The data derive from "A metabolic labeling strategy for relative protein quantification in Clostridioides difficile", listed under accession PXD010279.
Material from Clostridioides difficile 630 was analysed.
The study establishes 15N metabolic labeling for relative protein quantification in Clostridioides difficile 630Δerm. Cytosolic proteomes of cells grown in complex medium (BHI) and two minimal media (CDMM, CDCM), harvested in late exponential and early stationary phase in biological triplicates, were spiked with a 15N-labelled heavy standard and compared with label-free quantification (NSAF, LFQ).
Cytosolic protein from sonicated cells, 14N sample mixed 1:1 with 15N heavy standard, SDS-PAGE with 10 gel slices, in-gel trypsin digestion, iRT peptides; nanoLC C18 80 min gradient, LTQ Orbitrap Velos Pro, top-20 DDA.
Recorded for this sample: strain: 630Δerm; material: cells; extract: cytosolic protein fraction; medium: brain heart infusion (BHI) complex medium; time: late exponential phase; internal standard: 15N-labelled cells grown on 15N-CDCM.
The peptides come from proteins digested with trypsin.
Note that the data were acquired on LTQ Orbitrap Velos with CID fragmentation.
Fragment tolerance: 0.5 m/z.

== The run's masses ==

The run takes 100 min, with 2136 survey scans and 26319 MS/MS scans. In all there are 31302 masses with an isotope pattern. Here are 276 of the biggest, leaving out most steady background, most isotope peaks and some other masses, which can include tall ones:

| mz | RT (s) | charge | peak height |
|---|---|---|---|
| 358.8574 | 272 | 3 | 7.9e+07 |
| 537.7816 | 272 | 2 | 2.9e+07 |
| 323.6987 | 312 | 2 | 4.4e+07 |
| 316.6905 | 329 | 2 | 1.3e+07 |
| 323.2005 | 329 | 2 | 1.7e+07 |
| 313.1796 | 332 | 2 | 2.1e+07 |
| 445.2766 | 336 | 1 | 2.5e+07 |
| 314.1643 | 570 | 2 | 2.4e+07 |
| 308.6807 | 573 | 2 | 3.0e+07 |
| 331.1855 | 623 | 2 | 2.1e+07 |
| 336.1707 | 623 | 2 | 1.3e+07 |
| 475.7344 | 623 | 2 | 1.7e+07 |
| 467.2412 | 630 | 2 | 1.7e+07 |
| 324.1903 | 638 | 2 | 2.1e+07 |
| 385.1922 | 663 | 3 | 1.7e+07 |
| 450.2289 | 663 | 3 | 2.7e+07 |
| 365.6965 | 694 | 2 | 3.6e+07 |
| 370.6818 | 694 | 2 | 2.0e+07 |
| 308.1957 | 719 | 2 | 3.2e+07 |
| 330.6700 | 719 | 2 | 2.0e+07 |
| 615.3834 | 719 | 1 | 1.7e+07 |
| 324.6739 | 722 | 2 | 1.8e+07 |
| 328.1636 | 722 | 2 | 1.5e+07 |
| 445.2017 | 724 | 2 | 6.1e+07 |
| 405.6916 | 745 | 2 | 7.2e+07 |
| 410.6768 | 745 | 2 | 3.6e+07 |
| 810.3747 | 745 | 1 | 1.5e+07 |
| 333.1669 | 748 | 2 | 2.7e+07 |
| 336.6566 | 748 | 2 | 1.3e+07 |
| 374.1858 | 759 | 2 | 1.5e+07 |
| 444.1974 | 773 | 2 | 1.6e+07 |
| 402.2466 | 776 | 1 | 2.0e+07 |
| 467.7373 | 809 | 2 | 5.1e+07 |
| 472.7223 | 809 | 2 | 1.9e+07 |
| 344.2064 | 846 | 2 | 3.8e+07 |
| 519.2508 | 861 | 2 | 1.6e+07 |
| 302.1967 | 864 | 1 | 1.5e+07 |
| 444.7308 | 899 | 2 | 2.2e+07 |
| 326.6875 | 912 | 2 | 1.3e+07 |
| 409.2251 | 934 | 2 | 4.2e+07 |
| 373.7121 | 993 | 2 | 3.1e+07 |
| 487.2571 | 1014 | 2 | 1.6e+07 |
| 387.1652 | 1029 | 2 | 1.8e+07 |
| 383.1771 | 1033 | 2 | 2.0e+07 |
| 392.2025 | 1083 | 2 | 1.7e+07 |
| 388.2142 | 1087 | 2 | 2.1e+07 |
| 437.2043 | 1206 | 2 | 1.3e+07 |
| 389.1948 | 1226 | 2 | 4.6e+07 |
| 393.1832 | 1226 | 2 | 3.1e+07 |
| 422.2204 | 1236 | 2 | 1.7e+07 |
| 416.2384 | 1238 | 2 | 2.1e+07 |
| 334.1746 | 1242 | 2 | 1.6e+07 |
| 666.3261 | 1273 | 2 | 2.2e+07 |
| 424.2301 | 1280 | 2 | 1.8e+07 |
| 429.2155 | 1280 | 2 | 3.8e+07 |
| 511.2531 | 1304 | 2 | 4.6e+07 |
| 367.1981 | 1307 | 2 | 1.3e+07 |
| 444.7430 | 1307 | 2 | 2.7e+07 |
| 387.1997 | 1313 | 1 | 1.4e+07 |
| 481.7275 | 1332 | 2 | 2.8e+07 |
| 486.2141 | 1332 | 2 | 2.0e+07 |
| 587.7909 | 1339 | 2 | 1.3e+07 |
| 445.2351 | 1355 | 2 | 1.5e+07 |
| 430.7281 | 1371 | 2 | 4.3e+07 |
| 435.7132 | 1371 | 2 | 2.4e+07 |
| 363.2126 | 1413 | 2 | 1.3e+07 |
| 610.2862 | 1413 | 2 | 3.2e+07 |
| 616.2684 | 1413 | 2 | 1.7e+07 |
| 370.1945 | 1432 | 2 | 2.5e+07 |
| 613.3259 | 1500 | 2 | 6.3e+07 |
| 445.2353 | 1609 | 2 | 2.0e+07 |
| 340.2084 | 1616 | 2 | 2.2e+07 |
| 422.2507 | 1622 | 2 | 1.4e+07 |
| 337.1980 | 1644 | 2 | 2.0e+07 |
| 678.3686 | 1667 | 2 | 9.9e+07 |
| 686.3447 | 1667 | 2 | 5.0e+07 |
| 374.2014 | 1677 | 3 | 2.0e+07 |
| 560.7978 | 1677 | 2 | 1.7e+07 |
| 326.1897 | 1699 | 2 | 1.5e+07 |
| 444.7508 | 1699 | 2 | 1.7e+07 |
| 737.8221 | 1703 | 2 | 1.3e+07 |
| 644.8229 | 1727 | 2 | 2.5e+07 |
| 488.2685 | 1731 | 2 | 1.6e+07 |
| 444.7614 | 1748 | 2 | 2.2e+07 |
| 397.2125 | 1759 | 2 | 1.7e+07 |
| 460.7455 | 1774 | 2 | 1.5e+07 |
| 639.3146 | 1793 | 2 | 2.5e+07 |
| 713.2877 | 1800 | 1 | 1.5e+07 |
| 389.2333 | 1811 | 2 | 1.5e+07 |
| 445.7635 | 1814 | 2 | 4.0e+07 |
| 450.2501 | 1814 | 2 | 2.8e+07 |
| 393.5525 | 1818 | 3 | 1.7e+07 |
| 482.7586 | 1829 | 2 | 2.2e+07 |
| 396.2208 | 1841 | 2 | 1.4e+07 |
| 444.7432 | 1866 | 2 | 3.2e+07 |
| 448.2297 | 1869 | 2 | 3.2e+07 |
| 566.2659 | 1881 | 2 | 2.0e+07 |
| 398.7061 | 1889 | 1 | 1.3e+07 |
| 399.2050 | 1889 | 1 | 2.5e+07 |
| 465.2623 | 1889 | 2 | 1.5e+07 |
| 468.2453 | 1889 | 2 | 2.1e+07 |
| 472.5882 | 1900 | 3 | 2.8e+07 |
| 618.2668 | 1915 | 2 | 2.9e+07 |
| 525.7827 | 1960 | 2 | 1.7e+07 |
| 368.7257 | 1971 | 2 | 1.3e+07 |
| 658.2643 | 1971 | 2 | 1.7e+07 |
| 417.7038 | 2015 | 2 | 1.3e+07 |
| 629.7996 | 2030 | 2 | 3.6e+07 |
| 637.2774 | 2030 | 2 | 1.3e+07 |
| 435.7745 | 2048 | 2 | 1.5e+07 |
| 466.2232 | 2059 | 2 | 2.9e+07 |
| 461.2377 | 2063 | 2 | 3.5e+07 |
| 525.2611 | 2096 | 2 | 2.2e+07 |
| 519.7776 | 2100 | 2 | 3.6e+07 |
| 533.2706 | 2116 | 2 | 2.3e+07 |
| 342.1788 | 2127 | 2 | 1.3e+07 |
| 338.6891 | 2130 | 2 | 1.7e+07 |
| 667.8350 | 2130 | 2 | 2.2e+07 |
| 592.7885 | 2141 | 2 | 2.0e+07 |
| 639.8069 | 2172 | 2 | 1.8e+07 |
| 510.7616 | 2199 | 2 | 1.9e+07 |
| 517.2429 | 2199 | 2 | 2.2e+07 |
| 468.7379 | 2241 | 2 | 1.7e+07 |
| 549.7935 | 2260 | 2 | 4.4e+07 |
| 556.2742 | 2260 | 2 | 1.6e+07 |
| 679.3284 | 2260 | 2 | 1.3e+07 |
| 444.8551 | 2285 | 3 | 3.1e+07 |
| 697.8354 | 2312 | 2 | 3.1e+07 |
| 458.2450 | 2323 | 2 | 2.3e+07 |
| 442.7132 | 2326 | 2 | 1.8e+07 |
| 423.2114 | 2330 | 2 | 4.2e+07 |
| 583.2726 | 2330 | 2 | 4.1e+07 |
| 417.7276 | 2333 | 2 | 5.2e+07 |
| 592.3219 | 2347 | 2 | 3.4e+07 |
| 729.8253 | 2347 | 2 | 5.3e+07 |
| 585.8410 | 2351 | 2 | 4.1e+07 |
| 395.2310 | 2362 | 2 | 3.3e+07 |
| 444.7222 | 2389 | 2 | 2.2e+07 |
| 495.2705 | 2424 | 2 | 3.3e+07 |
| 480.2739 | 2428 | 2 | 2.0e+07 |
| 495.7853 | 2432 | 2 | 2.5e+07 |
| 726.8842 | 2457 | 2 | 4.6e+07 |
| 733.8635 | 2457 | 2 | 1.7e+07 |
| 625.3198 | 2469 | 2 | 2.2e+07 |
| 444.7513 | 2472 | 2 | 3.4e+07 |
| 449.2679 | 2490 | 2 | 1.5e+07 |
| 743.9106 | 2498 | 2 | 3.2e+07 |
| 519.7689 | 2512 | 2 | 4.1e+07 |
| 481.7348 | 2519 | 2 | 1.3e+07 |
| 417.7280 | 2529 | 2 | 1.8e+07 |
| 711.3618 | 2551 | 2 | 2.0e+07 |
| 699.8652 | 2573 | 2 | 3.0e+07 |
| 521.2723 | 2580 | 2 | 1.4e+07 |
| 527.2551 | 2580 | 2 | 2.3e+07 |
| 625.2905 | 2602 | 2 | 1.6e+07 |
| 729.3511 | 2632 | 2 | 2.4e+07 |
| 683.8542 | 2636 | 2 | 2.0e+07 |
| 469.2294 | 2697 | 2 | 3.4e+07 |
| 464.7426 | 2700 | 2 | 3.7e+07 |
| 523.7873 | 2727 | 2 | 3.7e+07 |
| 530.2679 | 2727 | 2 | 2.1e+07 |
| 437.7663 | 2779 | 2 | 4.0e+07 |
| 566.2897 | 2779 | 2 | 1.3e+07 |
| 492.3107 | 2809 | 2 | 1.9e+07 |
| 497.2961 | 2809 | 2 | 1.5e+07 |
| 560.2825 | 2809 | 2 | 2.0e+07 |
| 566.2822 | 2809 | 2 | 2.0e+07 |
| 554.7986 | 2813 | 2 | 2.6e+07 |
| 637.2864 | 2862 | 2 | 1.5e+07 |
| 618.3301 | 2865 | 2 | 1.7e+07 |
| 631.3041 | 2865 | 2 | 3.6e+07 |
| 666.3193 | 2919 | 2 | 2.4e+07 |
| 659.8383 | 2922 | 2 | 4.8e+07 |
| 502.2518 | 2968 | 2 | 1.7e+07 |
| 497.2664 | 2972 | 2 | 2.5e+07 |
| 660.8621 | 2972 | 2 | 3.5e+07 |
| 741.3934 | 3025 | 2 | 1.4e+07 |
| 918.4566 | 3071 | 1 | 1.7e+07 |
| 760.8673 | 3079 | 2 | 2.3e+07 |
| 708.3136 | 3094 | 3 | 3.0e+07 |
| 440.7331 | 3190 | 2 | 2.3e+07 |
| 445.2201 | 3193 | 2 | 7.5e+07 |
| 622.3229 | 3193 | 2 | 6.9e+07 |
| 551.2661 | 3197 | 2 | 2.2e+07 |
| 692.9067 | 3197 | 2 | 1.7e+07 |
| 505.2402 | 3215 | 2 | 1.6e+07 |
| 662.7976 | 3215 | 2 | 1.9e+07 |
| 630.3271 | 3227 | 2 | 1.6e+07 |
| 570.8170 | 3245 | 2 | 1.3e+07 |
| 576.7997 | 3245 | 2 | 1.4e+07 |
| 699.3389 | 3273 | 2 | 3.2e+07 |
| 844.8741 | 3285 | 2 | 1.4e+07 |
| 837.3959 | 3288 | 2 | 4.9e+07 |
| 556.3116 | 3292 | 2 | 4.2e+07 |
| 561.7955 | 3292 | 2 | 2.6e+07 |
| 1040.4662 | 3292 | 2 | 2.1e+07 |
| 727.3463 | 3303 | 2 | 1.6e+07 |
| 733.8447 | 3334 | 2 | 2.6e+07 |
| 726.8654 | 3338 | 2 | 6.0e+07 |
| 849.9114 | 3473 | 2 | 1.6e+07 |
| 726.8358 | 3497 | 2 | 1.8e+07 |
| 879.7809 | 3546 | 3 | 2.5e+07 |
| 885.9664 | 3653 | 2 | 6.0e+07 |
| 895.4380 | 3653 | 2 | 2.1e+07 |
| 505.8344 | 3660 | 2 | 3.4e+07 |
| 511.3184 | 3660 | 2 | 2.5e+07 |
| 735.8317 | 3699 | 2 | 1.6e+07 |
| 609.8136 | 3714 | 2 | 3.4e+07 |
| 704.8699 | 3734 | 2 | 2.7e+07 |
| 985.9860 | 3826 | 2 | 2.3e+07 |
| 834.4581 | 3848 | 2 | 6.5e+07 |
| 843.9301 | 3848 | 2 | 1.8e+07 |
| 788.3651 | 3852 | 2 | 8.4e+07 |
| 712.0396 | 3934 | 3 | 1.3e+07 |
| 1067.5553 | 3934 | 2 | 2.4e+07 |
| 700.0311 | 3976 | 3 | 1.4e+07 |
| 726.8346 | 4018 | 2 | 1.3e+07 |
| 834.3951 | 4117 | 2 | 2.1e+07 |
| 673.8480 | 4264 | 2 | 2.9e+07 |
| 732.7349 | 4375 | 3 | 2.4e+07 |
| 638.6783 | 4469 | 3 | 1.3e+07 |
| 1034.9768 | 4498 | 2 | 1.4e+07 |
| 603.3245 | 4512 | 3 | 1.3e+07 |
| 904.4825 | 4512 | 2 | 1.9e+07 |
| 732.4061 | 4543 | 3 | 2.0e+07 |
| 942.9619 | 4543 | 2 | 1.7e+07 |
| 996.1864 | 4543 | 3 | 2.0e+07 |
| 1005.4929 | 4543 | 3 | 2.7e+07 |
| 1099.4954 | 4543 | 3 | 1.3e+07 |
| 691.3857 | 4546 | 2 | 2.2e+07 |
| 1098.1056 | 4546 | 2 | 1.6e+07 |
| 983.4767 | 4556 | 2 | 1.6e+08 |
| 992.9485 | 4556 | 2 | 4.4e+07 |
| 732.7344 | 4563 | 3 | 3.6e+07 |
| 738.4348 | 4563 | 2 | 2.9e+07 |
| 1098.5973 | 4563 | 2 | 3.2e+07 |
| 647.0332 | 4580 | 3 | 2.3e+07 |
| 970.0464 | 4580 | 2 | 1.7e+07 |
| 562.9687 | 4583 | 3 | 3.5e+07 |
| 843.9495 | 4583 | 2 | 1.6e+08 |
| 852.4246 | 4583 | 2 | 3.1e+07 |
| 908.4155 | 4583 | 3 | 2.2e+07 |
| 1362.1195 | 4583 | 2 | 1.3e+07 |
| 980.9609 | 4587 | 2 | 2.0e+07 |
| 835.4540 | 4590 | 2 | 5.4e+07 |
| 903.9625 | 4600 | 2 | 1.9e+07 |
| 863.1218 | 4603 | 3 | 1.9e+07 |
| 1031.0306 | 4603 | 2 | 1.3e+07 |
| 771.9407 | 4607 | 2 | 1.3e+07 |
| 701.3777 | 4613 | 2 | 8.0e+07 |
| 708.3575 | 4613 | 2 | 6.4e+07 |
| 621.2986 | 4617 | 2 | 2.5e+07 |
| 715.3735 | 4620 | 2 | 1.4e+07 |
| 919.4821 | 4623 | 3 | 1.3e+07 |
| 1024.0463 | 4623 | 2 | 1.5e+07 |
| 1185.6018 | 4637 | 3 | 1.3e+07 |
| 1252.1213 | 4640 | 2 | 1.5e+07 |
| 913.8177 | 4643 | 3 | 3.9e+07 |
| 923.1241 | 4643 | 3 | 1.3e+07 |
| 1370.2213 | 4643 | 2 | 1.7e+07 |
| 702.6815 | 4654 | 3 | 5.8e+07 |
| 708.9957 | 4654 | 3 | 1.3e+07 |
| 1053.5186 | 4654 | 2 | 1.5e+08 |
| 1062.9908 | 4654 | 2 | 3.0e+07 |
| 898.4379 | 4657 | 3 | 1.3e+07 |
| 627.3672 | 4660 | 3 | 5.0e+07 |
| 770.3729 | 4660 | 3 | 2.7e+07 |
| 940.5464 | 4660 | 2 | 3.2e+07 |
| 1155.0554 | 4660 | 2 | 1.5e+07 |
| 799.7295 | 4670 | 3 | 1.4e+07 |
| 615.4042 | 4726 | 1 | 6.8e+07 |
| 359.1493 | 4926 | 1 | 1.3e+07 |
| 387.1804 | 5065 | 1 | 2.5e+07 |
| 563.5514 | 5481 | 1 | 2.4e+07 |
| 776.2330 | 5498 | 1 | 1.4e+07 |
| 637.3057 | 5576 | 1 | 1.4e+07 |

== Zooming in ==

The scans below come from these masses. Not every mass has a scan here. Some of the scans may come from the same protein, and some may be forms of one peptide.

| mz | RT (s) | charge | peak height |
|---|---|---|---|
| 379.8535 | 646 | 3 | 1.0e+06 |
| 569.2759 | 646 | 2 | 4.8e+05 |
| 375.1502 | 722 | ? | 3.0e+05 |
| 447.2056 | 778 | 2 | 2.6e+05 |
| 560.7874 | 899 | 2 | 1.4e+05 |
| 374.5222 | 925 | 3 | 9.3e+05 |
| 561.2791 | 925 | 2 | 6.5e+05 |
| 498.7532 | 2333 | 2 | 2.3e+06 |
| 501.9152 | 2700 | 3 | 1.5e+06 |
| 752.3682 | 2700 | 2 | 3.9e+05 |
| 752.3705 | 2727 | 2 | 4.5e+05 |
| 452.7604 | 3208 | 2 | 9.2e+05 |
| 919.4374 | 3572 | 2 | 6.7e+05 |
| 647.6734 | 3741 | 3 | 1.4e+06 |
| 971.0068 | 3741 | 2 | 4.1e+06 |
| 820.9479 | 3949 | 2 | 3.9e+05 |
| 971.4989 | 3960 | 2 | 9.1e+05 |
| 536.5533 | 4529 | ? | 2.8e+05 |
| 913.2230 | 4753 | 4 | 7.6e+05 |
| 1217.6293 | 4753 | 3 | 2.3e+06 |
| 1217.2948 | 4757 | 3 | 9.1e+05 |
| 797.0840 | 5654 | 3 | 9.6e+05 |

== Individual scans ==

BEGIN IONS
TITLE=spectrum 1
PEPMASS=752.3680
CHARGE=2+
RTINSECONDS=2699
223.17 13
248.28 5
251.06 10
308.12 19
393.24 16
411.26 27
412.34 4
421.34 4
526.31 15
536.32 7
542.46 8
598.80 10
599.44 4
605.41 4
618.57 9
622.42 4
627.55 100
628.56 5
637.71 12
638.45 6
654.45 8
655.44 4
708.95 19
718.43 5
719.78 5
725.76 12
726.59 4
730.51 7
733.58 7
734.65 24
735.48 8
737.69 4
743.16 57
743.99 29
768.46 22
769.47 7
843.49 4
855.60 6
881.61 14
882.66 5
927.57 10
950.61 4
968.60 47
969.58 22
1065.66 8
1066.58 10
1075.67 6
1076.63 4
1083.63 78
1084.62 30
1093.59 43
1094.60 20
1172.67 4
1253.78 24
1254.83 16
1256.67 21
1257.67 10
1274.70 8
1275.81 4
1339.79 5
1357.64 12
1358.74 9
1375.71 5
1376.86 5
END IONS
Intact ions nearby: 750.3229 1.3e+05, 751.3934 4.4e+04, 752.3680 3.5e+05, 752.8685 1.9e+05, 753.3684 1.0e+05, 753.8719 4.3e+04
Peak identities: 248.28: y2 +TK, 411.26: y3 +Y, 526.31: y4 +D, 654.45: y5 +K, 768.46: y6 +N, 881.61: y7 +L, 968.60: y8 +S, 1083.63: y9 +D, 542.46: y9^2, 598.80: y10^2 +I, 1253.78: y11 +G, 627.55: y11^2, 708.95: y12^2 +Y, 251.06: b2 +SY, 308.12: b3 +G, 421.34: b4 +I, 536.32: b5 +D, 1093.59: b10, 1256.67: b11 +Y, 1357.64: b12 +T, 1066.58: y9-NH3, 618.57: y11-H2O^2, 605.41: b6-H2O, 718.43: b7-H2O, 1075.67: b10-H2O, 1339.79: b12-H2O, 223.17: a2, 393.24: a4 or y3-H2O, 1065.66: y9-H2O or a10, 743.16: precursor-H2O^2, 412.34: y3 13C, 655.44: y5 13C, 769.47: y6 13C, 882.66: y7 13C, 969.58: y8 13C, 1084.62: y9 13C, 1094.60: b10 13C, 1254.83: y11 13C, 1257.67: b11 13C, 1358.74: b12 13C
Candidates:
1. SYGIDSLNKDYTK - 99%
Protein: Aminotransferase (aspC, Q18CJ7)

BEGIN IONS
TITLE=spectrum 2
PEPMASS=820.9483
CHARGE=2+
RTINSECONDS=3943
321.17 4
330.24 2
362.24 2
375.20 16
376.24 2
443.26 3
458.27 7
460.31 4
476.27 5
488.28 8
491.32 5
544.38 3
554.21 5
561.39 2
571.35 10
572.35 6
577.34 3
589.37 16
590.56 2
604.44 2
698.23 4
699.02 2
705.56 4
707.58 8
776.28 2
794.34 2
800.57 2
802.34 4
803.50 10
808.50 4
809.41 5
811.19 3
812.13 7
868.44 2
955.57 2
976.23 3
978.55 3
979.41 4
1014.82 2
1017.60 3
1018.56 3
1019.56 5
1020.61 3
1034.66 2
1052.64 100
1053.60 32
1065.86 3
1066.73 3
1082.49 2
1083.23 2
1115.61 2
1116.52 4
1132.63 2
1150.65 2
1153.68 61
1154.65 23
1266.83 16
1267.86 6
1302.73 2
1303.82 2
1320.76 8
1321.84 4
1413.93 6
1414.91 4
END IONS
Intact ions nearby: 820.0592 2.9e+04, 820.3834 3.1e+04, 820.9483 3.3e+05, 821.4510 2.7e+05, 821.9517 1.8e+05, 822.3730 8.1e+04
Peak identities: 321.17: y3 +SSK, 491.32: y5 +GI, 604.44: y6 +I, 705.56: y7 +T, 868.44: y8 +Y, 955.57: y9 +S, 1052.64: y10 +P, 1153.68: y11 +T, 577.34: y11^2, 1266.83: y12 +I, 1413.93: y13 +F, 707.58: y13^2, 375.20: b3 +LNF, 488.28: b4 +I, 589.37: b5 +T, 1150.65: b10, 1320.76: b12 +GI, 1034.66: y10-H2O, 571.35: b5-H2O, 1019.56: b9-H2O, 1132.63: b10-H2O, 1302.73: b12-H2O, 460.31: a4, 561.39: a5, 812.13: precursor-H2O^2, 376.24: b3 13C, 590.56: b5 13C, 1053.60: y10 13C, 1154.65: y11 13C, 1267.86: y12 13C, 1321.84: b12 13C, 1414.91: y13 13C
Candidates:
1. LNFITPSYTIGISSK - 99%
Protein: Aminotransferase (aspC, Q18CJ7)

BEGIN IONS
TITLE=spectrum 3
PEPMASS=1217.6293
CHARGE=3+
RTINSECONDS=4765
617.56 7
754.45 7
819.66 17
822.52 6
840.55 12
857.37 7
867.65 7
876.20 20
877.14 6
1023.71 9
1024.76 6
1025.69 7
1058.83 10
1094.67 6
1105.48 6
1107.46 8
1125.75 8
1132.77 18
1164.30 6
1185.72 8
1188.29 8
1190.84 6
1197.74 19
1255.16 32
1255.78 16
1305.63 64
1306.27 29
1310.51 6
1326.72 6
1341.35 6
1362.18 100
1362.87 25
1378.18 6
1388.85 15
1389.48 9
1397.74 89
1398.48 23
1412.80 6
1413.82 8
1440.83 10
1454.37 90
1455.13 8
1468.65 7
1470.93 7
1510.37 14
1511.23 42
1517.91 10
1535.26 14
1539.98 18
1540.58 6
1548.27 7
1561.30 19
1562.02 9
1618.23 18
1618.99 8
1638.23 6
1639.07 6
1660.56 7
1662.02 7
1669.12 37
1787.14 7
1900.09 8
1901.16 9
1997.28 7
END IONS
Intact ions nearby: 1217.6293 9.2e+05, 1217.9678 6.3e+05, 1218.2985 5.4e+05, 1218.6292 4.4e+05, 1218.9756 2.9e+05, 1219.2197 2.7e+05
Peak identities: 617.56: y5, 1412.80: y11, 819.66: y13^2 +PK, 876.20: y14^2 +L, 1132.77: y19^2, 1305.63: y22^2 +TDE, 1362.18: y23^2 +L, 1510.37: y26^2 +LLA, 1561.30: y27^2 +T, 1618.23: y28^2 +N, 857.37: b8, 1900.09: b18, 1188.29: y20-H2O^2, 840.55: b8-NH3, 1023.71: b10-H2O, 1125.75: b11-NH3, 1024.76: b10-H2O 13C, 1901.16: b18 13C
Candidates:
1. NSITNTLLALTDEGDEVLLPKPYWVSYPEMIK picked at isotope +1 - 80%
2. NSITN[+0.9840]TLLALTDEGDEVLLPKPYWVSYPEMIK - 5%
Deamidation and a 13C precursor both add about 1 Da.
Protein: Aminotransferase (aspC, Q18CJ7)

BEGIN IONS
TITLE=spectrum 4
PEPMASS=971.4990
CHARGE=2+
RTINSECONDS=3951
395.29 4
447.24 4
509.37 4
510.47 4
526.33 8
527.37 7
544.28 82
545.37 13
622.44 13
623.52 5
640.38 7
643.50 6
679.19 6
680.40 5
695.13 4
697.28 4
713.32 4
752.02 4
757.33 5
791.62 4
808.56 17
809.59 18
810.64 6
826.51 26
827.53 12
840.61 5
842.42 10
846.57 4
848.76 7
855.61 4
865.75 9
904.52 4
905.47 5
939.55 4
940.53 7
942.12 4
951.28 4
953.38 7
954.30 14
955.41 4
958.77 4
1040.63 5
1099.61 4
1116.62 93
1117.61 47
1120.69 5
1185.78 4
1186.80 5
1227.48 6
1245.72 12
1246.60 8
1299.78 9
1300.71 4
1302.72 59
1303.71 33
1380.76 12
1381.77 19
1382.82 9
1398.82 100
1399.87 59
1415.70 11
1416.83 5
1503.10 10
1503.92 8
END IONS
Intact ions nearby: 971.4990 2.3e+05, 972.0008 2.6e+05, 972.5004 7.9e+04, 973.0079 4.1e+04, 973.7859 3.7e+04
Peak identities: 447.24: y4, 544.28: y5 +P, 643.50: y6 +V, 757.33: y7 +N, 904.52: y8 +F, 1116.62: y10 +PD, 1245.72: y11 +E, 1302.72: y12 +G, 1415.70: y13 +I, 752.02: y14^2 +S, 865.75: y16^2 +NL, 640.38: b6, 826.51: b8 +GE, 1185.78: b11 +PDF, 1299.78: b12 +N, 1398.82: b13 +V, 526.33: y5-H2O, 1099.61: y10-NH3, 509.37: b5-H2O, 622.44: b6-H2O, 808.56: b8-H2O, 809.59: b8-NH3, 1380.76: b13-H2O, 1381.77: b13-NH3, 545.37: y5 13C, 810.64: b8-NH3 13C, 827.53: b8 13C, 1117.61: y10 13C, 1246.60: y11 13C, 1300.71: b12 13C, 1303.71: y12 13C, 1382.82: b13-NH3 13C, 1399.87: b13 13C, 1416.83: y13 13C
Candidates:
1. VINLSIGEPDFNVPNN[+0.9840]AK - 50%
2. VINLSIGEPDFNVPN[+0.9840]NAK - 45%
The site of the modification is ambiguous.
Protein: Aminotransferase (aspC, Q18CJ7)

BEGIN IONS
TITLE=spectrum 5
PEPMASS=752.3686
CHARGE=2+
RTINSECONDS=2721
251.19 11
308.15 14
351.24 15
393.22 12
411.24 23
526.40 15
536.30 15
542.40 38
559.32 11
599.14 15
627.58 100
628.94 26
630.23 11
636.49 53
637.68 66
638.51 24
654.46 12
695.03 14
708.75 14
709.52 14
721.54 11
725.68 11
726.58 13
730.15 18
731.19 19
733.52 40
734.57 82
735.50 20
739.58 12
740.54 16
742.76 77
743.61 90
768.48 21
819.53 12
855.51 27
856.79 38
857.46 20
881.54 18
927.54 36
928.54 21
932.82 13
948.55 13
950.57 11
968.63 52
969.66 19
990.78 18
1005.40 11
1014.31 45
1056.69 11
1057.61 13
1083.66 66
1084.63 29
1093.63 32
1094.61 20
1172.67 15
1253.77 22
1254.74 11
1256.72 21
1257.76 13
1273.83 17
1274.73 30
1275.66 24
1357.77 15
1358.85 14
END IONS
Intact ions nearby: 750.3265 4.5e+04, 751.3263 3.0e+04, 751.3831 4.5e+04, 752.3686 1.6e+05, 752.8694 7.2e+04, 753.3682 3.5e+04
Same precursor as scan 1 and at about the same time. Recurring here: scan 1's y6, y7, y8, y9, y9^2, y10^2, y11 and y11^2.
Peak identities: 411.24: y3 +YTK, 526.40: y4 +D, 654.46: y5 +K, 768.48: y6 +N, 881.54: y7 +L, 968.63: y8 +S, 1083.66: y9 +D, 542.40: y9^2, 599.14: y10^2 +I, 1253.77: y11 +G, 627.58: y11^2, 251.19: b2 +SY, 308.15: b3 +G, 536.30: b5 +ID, 1093.63: b10, 1256.72: b11 +Y, 628.94: b11^2, 1357.77: b12 +T, 636.49: y5-H2O, 950.57: y8-H2O or a9, 743.61: precursor-H2O^2, 969.66: y8 13C, 1084.63: y9 13C, 1094.61: b10 13C, 1254.74: y11 13C, 1257.76: b11 13C, 1358.85: b12 13C
Candidates:
1. SYGIDSLNKDYTK - 99%
Protein: Aminotransferase (aspC, Q18CJ7)

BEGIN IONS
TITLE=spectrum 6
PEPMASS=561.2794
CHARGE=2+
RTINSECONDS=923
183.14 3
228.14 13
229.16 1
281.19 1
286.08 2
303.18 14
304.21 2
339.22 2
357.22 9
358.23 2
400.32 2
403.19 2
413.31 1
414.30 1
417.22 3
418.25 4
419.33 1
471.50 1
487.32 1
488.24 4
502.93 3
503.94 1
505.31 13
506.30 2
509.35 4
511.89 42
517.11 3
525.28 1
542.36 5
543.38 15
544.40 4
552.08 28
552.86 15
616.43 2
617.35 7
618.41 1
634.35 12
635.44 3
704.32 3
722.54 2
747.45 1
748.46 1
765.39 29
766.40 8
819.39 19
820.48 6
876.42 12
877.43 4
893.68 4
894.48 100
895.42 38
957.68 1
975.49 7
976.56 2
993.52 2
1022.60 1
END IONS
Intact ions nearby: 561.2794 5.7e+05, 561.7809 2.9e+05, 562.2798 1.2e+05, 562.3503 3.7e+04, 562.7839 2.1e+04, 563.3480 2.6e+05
Peak identities: 303.18: y3 +GVK, 418.25: y4 +N[+0.9840], 505.31: y5 +S, 634.35: y6 +E, 765.39: y7 +M, 894.48: y8 +E, 511.89: y9^2 +K, 228.14: b2 +VK, 357.22: b3 +E, 704.32: b6 +MES, 819.39: b7 +N[+0.9840], 876.42: b8 +G, 975.49: b9 +V, 502.93: y9-H2O^2, 552.08: precursor-H2O^2, 358.23: b3 13C, 419.33: y4 13C, 506.30: y5 13C, 635.44: y6 13C, 766.40: y7 13C, 820.48: b7 13C, 895.42: y8 13C, 976.56: b9 13C
Candidates:
1. VKEMESN[+0.9840]GVK - 99%
Protein: Aminotransferase (aspC, Q18CJ7)

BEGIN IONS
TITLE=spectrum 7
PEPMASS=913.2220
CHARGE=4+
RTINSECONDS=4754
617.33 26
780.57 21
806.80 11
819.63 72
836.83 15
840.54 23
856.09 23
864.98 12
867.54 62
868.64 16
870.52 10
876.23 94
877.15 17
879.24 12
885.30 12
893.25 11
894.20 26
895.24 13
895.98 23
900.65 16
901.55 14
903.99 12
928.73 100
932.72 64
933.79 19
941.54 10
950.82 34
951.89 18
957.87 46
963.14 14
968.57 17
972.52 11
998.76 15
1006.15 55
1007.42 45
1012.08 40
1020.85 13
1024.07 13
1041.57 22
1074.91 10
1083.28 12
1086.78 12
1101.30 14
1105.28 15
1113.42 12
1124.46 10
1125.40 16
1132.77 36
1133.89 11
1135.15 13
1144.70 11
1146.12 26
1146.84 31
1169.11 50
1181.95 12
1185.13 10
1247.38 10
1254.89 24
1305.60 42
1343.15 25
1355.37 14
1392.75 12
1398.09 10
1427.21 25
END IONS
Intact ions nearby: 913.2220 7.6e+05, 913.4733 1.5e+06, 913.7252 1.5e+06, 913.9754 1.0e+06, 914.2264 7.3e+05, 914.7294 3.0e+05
Peak identities: 617.33: y5, 780.57: y6 +Y, 867.54: y7 +S, 819.63: y13^2, 876.23: y14^2 +L, 932.72: y15^2 +L, 1132.77: y19^2, 1254.89: y21^2 +DE, 1305.60: y22^2 +T, 928.73: b9, 1041.57: b10 +L, 894.20: b17^2, 950.82: b18^2 +L, 1343.15: b24^2, 840.54: b8-NH3, 1007.42: b19^2 or y26^3, 868.64: y7 13C
Candidates:
1. NSITNTLLALTDEGDEVLLPKPYWVSYPEMIK - 90%
Protein: Aminotransferase (aspC, Q18CJ7)

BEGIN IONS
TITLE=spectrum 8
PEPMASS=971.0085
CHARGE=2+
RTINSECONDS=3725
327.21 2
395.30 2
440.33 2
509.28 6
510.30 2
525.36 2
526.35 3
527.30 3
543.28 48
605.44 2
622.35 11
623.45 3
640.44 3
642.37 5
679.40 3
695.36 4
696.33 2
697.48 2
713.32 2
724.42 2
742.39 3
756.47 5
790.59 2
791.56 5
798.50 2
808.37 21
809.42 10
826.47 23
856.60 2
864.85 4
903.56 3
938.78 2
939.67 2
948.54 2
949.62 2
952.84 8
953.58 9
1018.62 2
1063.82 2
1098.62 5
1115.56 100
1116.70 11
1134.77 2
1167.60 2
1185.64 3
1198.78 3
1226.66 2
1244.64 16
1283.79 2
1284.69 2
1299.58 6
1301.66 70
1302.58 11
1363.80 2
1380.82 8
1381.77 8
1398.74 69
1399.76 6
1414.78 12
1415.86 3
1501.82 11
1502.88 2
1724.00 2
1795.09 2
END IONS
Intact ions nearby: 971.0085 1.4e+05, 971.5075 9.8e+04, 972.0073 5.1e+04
Peak identities: 543.28: y5, 642.37: y6 +V, 756.47: y7 +N, 903.56: y8 +F, 1115.56: y10 +PD, 1244.64: y11 +E, 1301.66: y12 +G, 1414.78: y13 +I, 1501.82: y14 +S, 864.85: y16^2 +NL, 327.21: b3 +VIN, 440.33: b4 +L, 527.30: b5 +S, 640.44: b6 +I, 826.47: b8 +GE, 1185.64: b11 +PDF, 1299.58: b12 +N, 1398.74: b13 +V, 526.35: y5-NH3, 1098.62: y10-NH3, 1226.66: y11-H2O, 1284.69: y12-NH3, 742.39: y14-H2O^2, 509.28: b5-H2O, 622.35: b6-H2O, 679.40: b7-H2O, 1167.60: b11-H2O, 1380.82: b13-H2O, 798.50: a8, 808.37: b8-H2O or y15^2, 1116.70: y10 13C, 1302.58: y12 13C, 1399.76: b13 13C, 1415.86: y13 13C, 1502.88: y14 13C
Candidates:
1. VINLSIGEPDFNVPNNAK - 99%
Protein: Aminotransferase (aspC, Q18CJ7)

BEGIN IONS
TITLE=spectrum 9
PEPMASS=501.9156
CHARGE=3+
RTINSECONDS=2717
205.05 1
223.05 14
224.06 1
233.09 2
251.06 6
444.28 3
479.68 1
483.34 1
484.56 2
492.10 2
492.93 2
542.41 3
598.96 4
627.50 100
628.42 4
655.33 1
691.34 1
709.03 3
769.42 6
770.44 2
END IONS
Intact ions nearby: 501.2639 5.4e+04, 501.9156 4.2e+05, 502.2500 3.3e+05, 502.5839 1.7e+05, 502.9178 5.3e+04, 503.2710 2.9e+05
Same neutral mass as scan 5, at another charge and at about the same time. Shared peaks include scan 5's b2, y9^2, y10^2 and y11^2.
Peak identities: 484.56: y8^2, 542.41: y9^2 +D, 598.96: y10^2 +I, 627.50: y11^2 +G, 709.03: y12^2 +Y, 251.06: b2 +SY, 223.05: a2
Candidates:
1. SYGIDSLNKDYTK - 99%
Protein: Aminotransferase (aspC, Q18CJ7)

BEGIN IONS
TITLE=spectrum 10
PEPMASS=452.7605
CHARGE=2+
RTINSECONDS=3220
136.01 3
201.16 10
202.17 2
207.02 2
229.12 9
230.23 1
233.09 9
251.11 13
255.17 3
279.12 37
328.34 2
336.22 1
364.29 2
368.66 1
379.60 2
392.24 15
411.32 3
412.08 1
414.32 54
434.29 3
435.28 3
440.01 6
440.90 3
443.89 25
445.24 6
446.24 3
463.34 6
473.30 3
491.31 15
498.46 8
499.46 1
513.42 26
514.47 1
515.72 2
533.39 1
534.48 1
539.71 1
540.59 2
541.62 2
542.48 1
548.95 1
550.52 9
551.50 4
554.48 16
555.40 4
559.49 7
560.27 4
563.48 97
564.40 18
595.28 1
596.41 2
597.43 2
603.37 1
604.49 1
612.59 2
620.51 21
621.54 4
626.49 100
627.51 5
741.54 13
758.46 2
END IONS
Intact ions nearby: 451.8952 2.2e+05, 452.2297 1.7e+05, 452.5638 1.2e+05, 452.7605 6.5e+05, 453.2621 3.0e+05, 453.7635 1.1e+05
Peak identities: 414.32: y4, 513.42: y5 +V, 626.49: y6 +L, 741.54: y7 +D, 279.12: b2 +YD, 392.24: b3 +L, 491.31: b4 +V, 473.30: b4-H2O, 251.11: a2, 463.34: a4, 443.89: precursor-H2O^2, 514.47: y5 13C
Candidates:
1. YDLVPGLK - 99%
Protein: Aminotransferase (aspC, Q18CJ7)

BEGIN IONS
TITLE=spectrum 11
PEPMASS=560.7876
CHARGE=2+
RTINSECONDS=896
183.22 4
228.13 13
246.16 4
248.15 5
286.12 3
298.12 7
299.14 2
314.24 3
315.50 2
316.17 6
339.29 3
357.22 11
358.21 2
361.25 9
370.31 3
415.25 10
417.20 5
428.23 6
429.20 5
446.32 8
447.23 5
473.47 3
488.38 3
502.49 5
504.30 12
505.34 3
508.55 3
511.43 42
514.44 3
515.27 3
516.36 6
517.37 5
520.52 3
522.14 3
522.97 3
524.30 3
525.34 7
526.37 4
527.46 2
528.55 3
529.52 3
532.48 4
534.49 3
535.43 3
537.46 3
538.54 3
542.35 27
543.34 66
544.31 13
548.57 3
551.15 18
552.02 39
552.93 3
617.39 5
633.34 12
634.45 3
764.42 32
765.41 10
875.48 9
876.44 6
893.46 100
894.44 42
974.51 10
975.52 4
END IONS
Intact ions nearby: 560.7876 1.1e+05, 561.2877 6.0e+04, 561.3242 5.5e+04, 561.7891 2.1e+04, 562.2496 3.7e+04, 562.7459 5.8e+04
Compared with scan 6, the neutral mass is about 0.98 Da lighter. Recurring here: scan 6's b2, b3 and y9^2.
Peak identities: 246.16: y2 +VK, 417.20: y4 +NG, 504.30: y5 +S, 633.34: y6 +E, 764.42: y7 +M, 893.46: y8 +E, 511.43: y9^2 +K, 228.13: b2 +VK, 357.22: b3 +E, 488.38: b4 +M, 617.39: b5 +E, 875.48: b8 +SNG, 974.51: b9 +V, 339.29: b3-H2O, 552.02: precursor-H2O^2, 358.21: b3 13C, 505.34: y5 13C, 634.45: y6 13C, 765.41: y7 13C, 894.44: y8 13C, 975.52: b9 13C
Candidates:
1. VKEMESNGVK - 99%
Protein: Aminotransferase (aspC, Q18CJ7)

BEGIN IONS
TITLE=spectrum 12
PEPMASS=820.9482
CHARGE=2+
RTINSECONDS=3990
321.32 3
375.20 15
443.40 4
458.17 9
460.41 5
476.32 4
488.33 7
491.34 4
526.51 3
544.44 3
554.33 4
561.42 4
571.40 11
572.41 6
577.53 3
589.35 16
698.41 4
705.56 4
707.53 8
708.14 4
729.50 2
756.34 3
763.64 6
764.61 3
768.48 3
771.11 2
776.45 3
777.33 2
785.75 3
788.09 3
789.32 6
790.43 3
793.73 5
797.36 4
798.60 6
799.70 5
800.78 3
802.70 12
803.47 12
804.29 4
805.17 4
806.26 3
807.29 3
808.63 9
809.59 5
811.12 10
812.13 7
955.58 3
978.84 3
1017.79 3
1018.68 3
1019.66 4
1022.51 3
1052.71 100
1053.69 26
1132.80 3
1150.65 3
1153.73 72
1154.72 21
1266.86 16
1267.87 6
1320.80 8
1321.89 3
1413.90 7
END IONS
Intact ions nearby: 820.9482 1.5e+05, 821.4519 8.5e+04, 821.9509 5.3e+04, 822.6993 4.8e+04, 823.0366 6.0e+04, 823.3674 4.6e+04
Same precursor as scan 2. The peaks in common include scan 2's y7, y9, y10, y11, y11^2, y12, y13 and y13^2.
Peak identities: 321.32: y3 +SSK, 491.34: y5 +GI, 705.56: y7 +TI, 955.58: y9 +SY, 1052.71: y10 +P, 1153.73: y11 +T, 577.53: y11^2, 1266.86: y12 +I, 1413.90: y13 +F, 707.53: y13^2, 375.20: b3 +LNF, 488.33: b4 +I, 589.35: b5 +T, 1150.65: b10, 1320.80: b12 +GI, 571.40: b5-H2O, 1019.66: b9-H2O, 1132.80: b10-H2O, 460.41: a4, 561.42: a5, 1053.69: y10 13C, 1154.72: y11 13C, 1267.87: y12 13C, 1321.89: b12 13C
Candidates:
1. LNFITPSYTIGISSK - 99%
Protein: Aminotransferase (aspC, Q18CJ7)

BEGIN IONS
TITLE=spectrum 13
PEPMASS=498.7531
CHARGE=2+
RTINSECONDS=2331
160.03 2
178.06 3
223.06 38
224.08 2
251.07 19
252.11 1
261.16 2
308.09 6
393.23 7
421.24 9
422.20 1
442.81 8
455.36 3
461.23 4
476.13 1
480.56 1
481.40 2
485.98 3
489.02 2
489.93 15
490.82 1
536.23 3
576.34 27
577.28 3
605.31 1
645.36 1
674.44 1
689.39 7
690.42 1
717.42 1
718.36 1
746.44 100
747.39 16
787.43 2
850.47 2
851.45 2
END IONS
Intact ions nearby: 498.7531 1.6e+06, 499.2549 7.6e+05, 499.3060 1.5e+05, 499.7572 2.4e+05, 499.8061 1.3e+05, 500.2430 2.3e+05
Relative to scan 1, this peptide measures about 507.23 Da lighter. Shared peaks include that scan's b2, b3, b4 and b5. Shifted by that mass, divided by the ion's charge: that scan's y6 to 261.16 (y2 here), y8 to 461.23 (y4 here), y9 to 576.34 (y5 here), y11 to 746.44 (y7 here), y12^2 to 455.36 (y8^2 here).
Peak identities: 261.16: y2 +NK, 461.23: y4 +SL, 576.34: y5 +D, 689.39: y6 +I, 746.44: y7 +G, 455.36: y8^2 +Y, 251.07: b2 +SY, 308.09: b3 +G, 421.24: b4 +I, 536.23: b5 +D, 223.06: a2, 393.23: a4, 489.93: precursor-H2O^2, 422.20: b4 13C, 577.28: y5 13C, 690.42: y6 13C, 747.39: y7 13C
Candidates:
1. SYGIDSLNK - 99%
Protein: Aminotransferase (aspC, Q18CJ7)

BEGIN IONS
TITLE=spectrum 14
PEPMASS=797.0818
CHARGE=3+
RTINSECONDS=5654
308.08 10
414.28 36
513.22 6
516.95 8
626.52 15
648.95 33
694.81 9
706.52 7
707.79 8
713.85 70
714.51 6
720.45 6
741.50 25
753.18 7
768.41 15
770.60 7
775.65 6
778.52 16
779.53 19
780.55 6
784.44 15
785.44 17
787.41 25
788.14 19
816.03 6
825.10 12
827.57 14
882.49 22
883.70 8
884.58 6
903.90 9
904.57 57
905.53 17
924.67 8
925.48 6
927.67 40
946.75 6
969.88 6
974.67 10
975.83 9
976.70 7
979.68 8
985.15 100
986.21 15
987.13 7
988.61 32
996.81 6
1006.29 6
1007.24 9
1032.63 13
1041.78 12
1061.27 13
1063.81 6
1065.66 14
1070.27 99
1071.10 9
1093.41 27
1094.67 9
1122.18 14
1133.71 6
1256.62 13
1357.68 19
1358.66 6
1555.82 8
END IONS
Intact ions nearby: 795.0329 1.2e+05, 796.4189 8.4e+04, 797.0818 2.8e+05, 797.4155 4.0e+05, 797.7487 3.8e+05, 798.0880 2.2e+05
Against scan 9, this peptide measures about 885.50 Da heavier. Moved by the same mass, divided by the ion's charge: that scan's y8^2 to 927.67 (y16^2 here), y9^2 to 985.15 (y17^2 here), y10^2 to 1041.78 (y18^2 here), y11^2 to 1070.27 (y19^2 here).
Peak identities: 414.28: y4, 626.52: y6 +LV, 741.50: y7 +D, 904.57: y8 +Y, 1032.63: y9 +K, 516.95: y9^2, 1133.71: y10 +T, 648.95: y11^2 +Y, 706.52: y12^2 +D, 770.60: y13^2 +K, 827.57: y14^2 +N, 927.67: y16^2 +SL, 985.15: y17^2 +D, 1041.78: y18^2 +I, 694.81: y18^3, 1070.27: y19^2 +G, 713.85: y19^3, 768.41: y20^3 +Y, 308.08: b3 +SYG, 1093.41: b10, 1256.62: b11 +Y, 1357.68: b12 +T, 825.10: b14^2 +KY, 882.49: b15^2 +D, 988.61: b17^2 +LV, 1065.66: b19^2 +PG, 1122.18: b20^2 +L, 1061.27: y19-H2O^2, 816.03: b14-H2O^2, 979.68: b17-H2O^2, 905.53: y8 13C, 1358.66: b12 13C
Candidates:
1. SYGIDSLNKDYTKYDLVPGLK - 99%
Protein: Aminotransferase (aspC, Q18CJ7)

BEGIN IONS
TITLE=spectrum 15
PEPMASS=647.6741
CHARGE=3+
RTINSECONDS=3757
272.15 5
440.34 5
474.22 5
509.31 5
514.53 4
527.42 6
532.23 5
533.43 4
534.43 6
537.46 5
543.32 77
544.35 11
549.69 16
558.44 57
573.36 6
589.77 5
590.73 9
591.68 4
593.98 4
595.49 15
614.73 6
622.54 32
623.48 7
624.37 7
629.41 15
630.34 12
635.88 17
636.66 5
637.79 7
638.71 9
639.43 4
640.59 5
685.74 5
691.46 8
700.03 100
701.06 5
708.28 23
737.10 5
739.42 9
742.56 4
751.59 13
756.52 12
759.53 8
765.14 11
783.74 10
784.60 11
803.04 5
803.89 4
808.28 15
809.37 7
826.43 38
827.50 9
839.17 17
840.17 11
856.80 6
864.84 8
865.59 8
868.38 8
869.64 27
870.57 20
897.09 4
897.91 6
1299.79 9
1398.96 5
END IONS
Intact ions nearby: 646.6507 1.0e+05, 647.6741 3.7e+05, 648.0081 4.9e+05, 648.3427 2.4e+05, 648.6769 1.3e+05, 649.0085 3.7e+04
The same neutral mass as scan 8, at another charge. Shared peaks include scan 8's b4, b5, b6, b8, b12, y5 and y7.
Peak identities: 543.32: y5, 272.15: y5^2, 756.52: y7 +NV, 558.44: y10^2 +PDF, 708.28: y13^2 +IGE, 751.59: y14^2 +S, 808.28: y15^2 +L, 440.34: b4, 527.42: b5 +S, 640.59: b6 +I, 826.43: b8 +GE, 1299.79: b12, 700.03: b13^2 +V, 897.91: b17^2, 509.31: b5-H2O, 622.54: y11^2 or b6-H2O, 739.42: y7-NH3 or b14-H2O^2, 544.35: y5 13C, 827.50: b8 13C
Candidates:
1. VINLSIGEPDFNVPNNAK - 99%
Protein: Aminotransferase (aspC, Q18CJ7)

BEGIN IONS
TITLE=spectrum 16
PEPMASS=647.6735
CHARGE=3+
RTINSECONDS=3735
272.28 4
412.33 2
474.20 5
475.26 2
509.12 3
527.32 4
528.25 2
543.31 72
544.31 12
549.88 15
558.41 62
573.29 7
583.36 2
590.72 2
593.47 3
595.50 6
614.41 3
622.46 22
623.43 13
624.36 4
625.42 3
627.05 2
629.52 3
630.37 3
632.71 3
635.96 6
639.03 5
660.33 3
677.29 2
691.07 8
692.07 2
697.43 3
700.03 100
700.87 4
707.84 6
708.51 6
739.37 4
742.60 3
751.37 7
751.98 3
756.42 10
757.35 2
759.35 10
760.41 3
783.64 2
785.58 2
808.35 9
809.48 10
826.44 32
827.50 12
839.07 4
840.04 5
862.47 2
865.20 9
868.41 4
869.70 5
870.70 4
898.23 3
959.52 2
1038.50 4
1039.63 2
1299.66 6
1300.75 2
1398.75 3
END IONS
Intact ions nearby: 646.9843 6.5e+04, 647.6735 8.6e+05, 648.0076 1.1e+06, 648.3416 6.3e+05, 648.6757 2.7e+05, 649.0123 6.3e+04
Same precursor as scan 15 and at about the same time. The peaks in common include scan 15's b8, b12, b13^2, y5, y7, y10^2, y13^2 and y14^2.
Peak identities: 543.31: y5, 756.42: y7 +NV, 558.41: y10^2 +PDF, 707.84: y13^2 +IGE, 751.37: y14^2 +S, 865.20: y16^2 +NL, 527.32: b5, 697.43: b7 +IG, 826.44: b8 +E, 1038.50: b10 +PD, 593.47: b11^2 +F, 1299.66: b12 +N, 1398.75: b13 +V, 700.03: b13^2, 862.47: b16^2 +PNN, 622.46: b6-H2O, 809.48: b8-NH3, 691.07: b13-H2O^2, 808.35: y15^2 or b8-H2O, 544.31: y5 13C, 757.35: y7 13C, 827.50: b8 13C, 1039.63: b10 13C, 1300.75: b12 13C
Candidates:
1. VINLSIGEPDFNVPNNAK - 99%
Protein: Aminotransferase (aspC, Q18CJ7)

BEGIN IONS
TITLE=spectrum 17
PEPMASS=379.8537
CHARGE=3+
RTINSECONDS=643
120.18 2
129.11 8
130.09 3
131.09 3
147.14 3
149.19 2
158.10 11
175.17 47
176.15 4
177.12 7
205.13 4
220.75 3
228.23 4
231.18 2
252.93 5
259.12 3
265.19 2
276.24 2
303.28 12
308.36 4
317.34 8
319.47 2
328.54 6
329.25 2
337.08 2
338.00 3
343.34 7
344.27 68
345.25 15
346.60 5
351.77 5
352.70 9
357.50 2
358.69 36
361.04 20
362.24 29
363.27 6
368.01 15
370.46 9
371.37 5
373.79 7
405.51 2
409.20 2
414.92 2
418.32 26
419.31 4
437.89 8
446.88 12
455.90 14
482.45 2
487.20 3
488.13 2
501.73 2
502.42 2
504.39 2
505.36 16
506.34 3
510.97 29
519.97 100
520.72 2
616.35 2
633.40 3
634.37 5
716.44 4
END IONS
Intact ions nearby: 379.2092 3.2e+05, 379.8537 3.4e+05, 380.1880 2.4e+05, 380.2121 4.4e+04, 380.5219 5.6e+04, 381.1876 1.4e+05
Against scan 6, the neutral mass is about 16.00 Da heavier. The peaks in common include that scan's y3, y4, y5 and y6. Shifted by that mass, divided by the ion's charge: scan 6's y9^2 to 519.97.
Peak identities: 147.14: y1 +K, 303.28: y3 +GV, 418.32: y4 +N[+0.9840], 505.36: y5 +S, 634.37: y6 +E, 455.90: y8^2 +EM[+15.9949], 519.97: y9^2 +K, 504.39: b4, 633.40: b5 +E, 317.34: b5^2, 361.04: b6^2 +S, 129.11: y1-H2O, 510.97: y9-H2O^2, 446.88: b8^2 or y8-H2O^2, 419.31: y4 13C, 506.34: y5 13C
Candidates:
1. VKEM[+15.9949]ESN[+0.9840]GVK - 98%
Protein: Aminotransferase (aspC, Q18CJ7)

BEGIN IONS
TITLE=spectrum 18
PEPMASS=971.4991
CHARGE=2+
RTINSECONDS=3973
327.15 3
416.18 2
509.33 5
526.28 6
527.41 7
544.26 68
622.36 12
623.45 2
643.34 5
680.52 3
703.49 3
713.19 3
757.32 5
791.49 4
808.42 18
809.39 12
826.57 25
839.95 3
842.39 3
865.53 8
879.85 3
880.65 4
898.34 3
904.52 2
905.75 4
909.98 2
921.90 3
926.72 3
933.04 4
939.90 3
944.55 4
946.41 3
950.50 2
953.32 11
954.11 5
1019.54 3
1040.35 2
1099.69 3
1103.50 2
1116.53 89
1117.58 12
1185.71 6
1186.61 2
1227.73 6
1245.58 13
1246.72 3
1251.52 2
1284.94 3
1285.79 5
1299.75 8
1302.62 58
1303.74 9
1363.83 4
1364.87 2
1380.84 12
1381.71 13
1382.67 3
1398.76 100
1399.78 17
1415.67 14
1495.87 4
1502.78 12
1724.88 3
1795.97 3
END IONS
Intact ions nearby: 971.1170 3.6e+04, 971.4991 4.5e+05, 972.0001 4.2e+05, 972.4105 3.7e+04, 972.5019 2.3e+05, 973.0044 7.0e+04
Against scan 8, the neutral mass is about 0.98 Da heavier. The peaks in common include that scan's b3, b5, b8, b11, b12 and b13.
Peak identities: 544.26: y5, 643.34: y6 +V, 757.32: y7 +N, 904.52: y8 +F, 1019.54: y9 +D, 1116.53: y10 +P, 1245.58: y11 +E, 1302.62: y12 +G, 1415.67: y13 +I, 1502.78: y14 +S, 865.53: y16^2 +NL, 921.90: y17^2 +I, 327.15: b3 +VIN, 527.41: b5 +LS, 826.57: b8 +IGE, 1185.71: b11 +PDF, 1299.75: b12 +N, 1398.76: b13 +V, 1495.87: b14 +P, 1724.88: b16 +NN[+0.9840], 1795.97: b17 +A, 526.28: y5-H2O, 1227.73: y11-H2O, 509.33: b5-H2O, 622.36: b6-H2O, 680.52: b7-NH3, 1380.84: b13-H2O, 1381.71: b13-NH3, 808.42: b8-H2O or y15^2, 1117.58: y10 13C, 1186.61: b11 13C, 1246.72: y11 13C, 1303.74: y12 13C, 1382.67: b13-NH3 13C, 1399.78: b13 13C
Candidates:
1. VINLSIGEPDFNVPNN[+0.9840]AK - 55%
2. VINLSIGEPDFNVPN[+0.9840]NAK - 40%
The site of the modification is ambiguous.
Protein: Aminotransferase (aspC, Q18CJ7)

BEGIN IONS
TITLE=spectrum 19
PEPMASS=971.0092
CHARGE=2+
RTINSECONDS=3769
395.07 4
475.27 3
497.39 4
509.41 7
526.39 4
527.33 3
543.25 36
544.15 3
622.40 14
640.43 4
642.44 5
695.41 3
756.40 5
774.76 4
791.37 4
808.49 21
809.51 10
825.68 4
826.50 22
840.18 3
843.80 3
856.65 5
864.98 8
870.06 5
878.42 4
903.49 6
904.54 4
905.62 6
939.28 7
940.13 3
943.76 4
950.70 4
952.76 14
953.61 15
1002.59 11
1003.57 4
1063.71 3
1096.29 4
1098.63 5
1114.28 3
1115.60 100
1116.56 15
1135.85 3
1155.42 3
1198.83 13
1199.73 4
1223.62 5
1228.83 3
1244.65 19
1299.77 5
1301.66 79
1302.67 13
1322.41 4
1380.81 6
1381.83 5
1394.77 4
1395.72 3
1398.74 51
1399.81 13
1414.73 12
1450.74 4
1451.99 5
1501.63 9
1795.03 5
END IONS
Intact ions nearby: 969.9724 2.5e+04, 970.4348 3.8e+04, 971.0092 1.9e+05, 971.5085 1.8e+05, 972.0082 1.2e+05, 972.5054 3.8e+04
Same precursor as scan 8. The peaks in common include that scan's y7, y8, y10, y11, y12, y13, y14 and y16^2.
Peak identities: 543.25: y5, 642.44: y6 +V, 756.40: y7 +N, 903.49: y8 +F, 1115.60: y10 +PD, 1244.65: y11 +E, 1301.66: y12 +G, 1414.73: y13 +I, 1501.63: y14 +S, 864.98: y16^2 +NL, 527.33: b5, 640.43: b6 +I, 826.50: b8 +GE, 1299.77: b12, 1398.74: b13 +V, 1795.03: b17, 526.39: y5-NH3, 1098.63: y10-NH3, 509.41: b5-H2O, 622.40: b6-H2O, 808.49: b8-H2O, 905.62: b9-H2O, 1380.81: b13-H2O, 544.15: y5 13C, 904.54: y8 13C, 1116.56: y10 13C, 1302.67: y12 13C, 1399.81: b13 13C
Candidates:
1. VINLSIGEPDFNVPNNAK - 99%
Protein: Aminotransferase (aspC, Q18CJ7)

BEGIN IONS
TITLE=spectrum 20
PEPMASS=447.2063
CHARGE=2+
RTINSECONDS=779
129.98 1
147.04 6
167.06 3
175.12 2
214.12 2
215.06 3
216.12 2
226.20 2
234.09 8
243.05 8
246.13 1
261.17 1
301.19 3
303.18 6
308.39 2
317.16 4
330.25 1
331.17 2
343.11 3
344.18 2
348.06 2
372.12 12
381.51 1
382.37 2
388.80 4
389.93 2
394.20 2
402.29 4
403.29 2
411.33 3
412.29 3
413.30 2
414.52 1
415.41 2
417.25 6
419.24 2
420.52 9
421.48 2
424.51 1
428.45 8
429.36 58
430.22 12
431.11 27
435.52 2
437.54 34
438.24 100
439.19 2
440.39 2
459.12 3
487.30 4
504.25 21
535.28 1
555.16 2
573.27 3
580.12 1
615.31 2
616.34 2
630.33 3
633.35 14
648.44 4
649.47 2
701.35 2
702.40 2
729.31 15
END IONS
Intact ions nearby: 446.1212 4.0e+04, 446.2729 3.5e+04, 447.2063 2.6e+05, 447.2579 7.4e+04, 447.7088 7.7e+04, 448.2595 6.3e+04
Against scan 11, the neutral mass is about 227.16 Da lighter. The peaks in common include that scan's y4, y5 and y6.
Peak identities: 147.04: y1 +K, 303.18: y3 +GV, 417.25: y4 +N, 504.25: y5 +S, 633.35: y6 +E, 317.16: y6^2, 487.30: y5-NH3, 615.31: y6-H2O, 616.34: y6-NH3, 243.05: b2-H2O, 372.12: b3-H2O, 459.12: b4-H2O, 573.27: b5-H2O, 729.31: b7-H2O, 438.24: precursor-H2O^2
Candidates:
1. EMESNGVK - 99%
Protein: Aminotransferase (aspC, Q18CJ7)

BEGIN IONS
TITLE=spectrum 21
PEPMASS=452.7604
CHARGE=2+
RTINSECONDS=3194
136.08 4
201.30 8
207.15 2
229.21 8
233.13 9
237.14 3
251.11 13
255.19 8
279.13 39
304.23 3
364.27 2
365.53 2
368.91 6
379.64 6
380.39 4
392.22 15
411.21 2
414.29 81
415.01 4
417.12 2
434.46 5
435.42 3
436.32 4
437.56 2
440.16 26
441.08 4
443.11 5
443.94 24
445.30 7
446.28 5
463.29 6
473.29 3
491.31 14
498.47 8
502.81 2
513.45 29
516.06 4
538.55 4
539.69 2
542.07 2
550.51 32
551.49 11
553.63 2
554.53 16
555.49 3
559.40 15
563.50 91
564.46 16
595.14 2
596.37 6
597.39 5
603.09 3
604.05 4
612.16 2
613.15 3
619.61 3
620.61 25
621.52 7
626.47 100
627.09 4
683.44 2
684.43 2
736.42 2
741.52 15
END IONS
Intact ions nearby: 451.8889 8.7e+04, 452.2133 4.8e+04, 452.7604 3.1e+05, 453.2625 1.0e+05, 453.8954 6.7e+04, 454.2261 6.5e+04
The same precursor as scan 10 and at about the same time. Recurring here: scan 10's b2, b3, b4, y4, y5, y6 and y7.
Peak identities: 414.29: y4, 513.45: y5 +V, 626.47: y6 +L, 741.52: y7 +D, 279.13: b2 +YD, 392.22: b3 +L, 491.31: b4 +V, 473.29: b4-H2O, 251.11: a2, 364.27: a3, 463.29: a4, 443.94: precursor-H2O^2
Candidates:
1. YDLVPGLK - 95%
Protein: Aminotransferase (aspC, Q18CJ7)

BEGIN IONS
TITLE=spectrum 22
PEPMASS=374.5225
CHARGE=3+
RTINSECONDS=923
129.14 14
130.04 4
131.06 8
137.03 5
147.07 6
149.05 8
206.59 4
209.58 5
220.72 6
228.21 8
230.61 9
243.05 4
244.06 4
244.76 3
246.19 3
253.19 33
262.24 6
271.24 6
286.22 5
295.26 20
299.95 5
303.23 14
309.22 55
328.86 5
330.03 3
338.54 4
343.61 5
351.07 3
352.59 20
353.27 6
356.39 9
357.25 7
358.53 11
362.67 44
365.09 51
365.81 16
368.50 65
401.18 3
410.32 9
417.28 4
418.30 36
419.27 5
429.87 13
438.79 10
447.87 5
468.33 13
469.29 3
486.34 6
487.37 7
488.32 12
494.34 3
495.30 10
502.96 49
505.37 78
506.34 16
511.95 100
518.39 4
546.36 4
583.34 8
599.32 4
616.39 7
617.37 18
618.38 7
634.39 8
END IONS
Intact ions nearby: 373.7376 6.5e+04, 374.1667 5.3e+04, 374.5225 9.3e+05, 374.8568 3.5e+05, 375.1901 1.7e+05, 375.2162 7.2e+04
The same neutral mass as scan 6, in a different charge state and at about the same time. Recurring here: scan 6's b2, y3, y4, y5, y6 and y9^2.
Peak identities: 246.19: y2 +VK, 303.23: y3 +G, 418.30: y4 +N[+0.9840], 505.37: y5 +S, 253.19: y5^2, 634.39: y6 +E, 447.87: y8^2 +EM, 511.95: y9^2 +K, 228.21: b2 +VK, 617.37: b5 +EME, 309.22: b5^2, 352.59: b6^2 +S, 410.32: b7^2 +N[+0.9840], 129.14: y1-H2O, 286.22: y3-NH3, 429.87: b8-H2O^2, 438.79: b8^2 or y8-H2O^2, 488.32: b4 or b9^2, 368.50: precursor-H2O^3, 419.27: y4 13C, 506.34: y5 13C, 618.38: b5 13C
Candidates:
1. VKEMESN[+0.9840]GVK - 99%
Protein: Aminotransferase (aspC, Q18CJ7)

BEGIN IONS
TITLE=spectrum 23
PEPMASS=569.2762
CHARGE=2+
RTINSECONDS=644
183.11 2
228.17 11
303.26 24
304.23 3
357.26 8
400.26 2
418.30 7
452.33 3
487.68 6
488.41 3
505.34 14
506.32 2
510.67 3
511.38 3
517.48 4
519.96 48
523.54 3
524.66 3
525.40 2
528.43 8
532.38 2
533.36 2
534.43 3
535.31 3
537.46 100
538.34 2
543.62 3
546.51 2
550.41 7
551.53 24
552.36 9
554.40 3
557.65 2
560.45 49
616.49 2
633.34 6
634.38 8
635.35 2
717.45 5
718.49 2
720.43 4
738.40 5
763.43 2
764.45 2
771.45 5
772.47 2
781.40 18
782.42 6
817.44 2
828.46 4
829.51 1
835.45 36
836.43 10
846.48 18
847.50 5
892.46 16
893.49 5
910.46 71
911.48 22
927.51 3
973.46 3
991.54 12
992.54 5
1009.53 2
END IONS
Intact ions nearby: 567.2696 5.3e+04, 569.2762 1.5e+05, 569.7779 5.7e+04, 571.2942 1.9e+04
The same neutral mass as scan 17, in a different charge state and at about the same time. The peaks in common include that scan's b5, y3, y4, y5, y6 and y9^2.
Peak identities: 303.26: y3 +GVK, 418.30: y4 +N[+0.9840], 505.34: y5 +S, 634.38: y6 +E, 781.40: y7 +M[+15.9949], 910.46: y8 +E, 519.96: y9^2 +K, 228.17: b2 +VK, 357.26: b3 +E, 633.34: b5 +M[+15.9949]E, 720.43: b6 +S, 835.45: b7 +N[+0.9840], 892.46: b8 +G, 991.54: b9 +V, 400.26: y4-H2O, 763.43: y7-H2O, 817.44: b7-H2O, 973.46: b9-H2O, 560.45: precursor-H2O^2, 506.32: y5 13C, 635.35: y6 13C, 782.42: y7 13C, 836.43: b7 13C, 911.48: y8 13C, 992.54: b9 13C
Candidates:
1. VKEM[+15.9949]ESN[+0.9840]GVK - 99%
Protein: Aminotransferase (aspC, Q18CJ7)

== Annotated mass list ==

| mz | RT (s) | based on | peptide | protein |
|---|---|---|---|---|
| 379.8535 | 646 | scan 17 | VKEM[+15.9949]ESN[+0.9840]GVK | aspC |
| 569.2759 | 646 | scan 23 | VKEM[+15.9949]ESN[+0.9840]GVK | aspC |
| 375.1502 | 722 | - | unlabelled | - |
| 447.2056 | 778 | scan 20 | EMESNGVK | aspC |
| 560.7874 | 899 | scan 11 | VKEMESNGVK | aspC |
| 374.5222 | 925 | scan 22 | VKEMESN[+0.9840]GVK | aspC |
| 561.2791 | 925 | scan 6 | VKEMESN[+0.9840]GVK | aspC |
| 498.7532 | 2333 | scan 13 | SYGIDSLNK | aspC |
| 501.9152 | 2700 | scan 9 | SYGIDSLNKDYTK | aspC |
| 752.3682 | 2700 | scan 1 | SYGIDSLNKDYTK | aspC |
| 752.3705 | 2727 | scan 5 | SYGIDSLNKDYTK | aspC |
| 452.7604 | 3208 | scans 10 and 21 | YDLVPGLK | aspC |
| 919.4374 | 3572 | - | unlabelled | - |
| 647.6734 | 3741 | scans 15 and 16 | VINLSIGEPDFNVPNNAK | aspC |
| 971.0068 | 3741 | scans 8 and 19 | VINLSIGEPDFNVPNNAK | aspC |
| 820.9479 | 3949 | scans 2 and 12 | LNFITPSYTIGISSK | aspC |
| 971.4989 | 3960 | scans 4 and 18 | VINLSIGEPDFNVPNN[+0.9840]AK (site uncertain) | aspC |
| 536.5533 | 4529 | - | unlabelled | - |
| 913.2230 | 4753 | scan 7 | NSITNTLLALTDEGDEVLLPKPYWVSYPEMIK | aspC |
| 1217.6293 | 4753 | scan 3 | NSITNTLLALTDEGDEVLLPKPYWVSYPEMIK picked at isotope +1 (uncertain) | aspC |
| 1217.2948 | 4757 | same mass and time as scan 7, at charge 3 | NSITNTLLALTDEGDEVLLPKPYWVSYPEMIK | aspC |
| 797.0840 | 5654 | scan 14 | SYGIDSLNKDYTKYDLVPGLK | aspC |

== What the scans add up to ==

- Scans 1, 2, 3, 4, 5, 6, 7, 8, 9, 10, 11, 12, 13, 14, 15, 16, 17, 18, 19, 20, 21, 22 and 23: 9 peptides of Aminotransferase (aspC, Q18CJ7). These scans cover residues 6-69 and 100-131 of its 394 residues.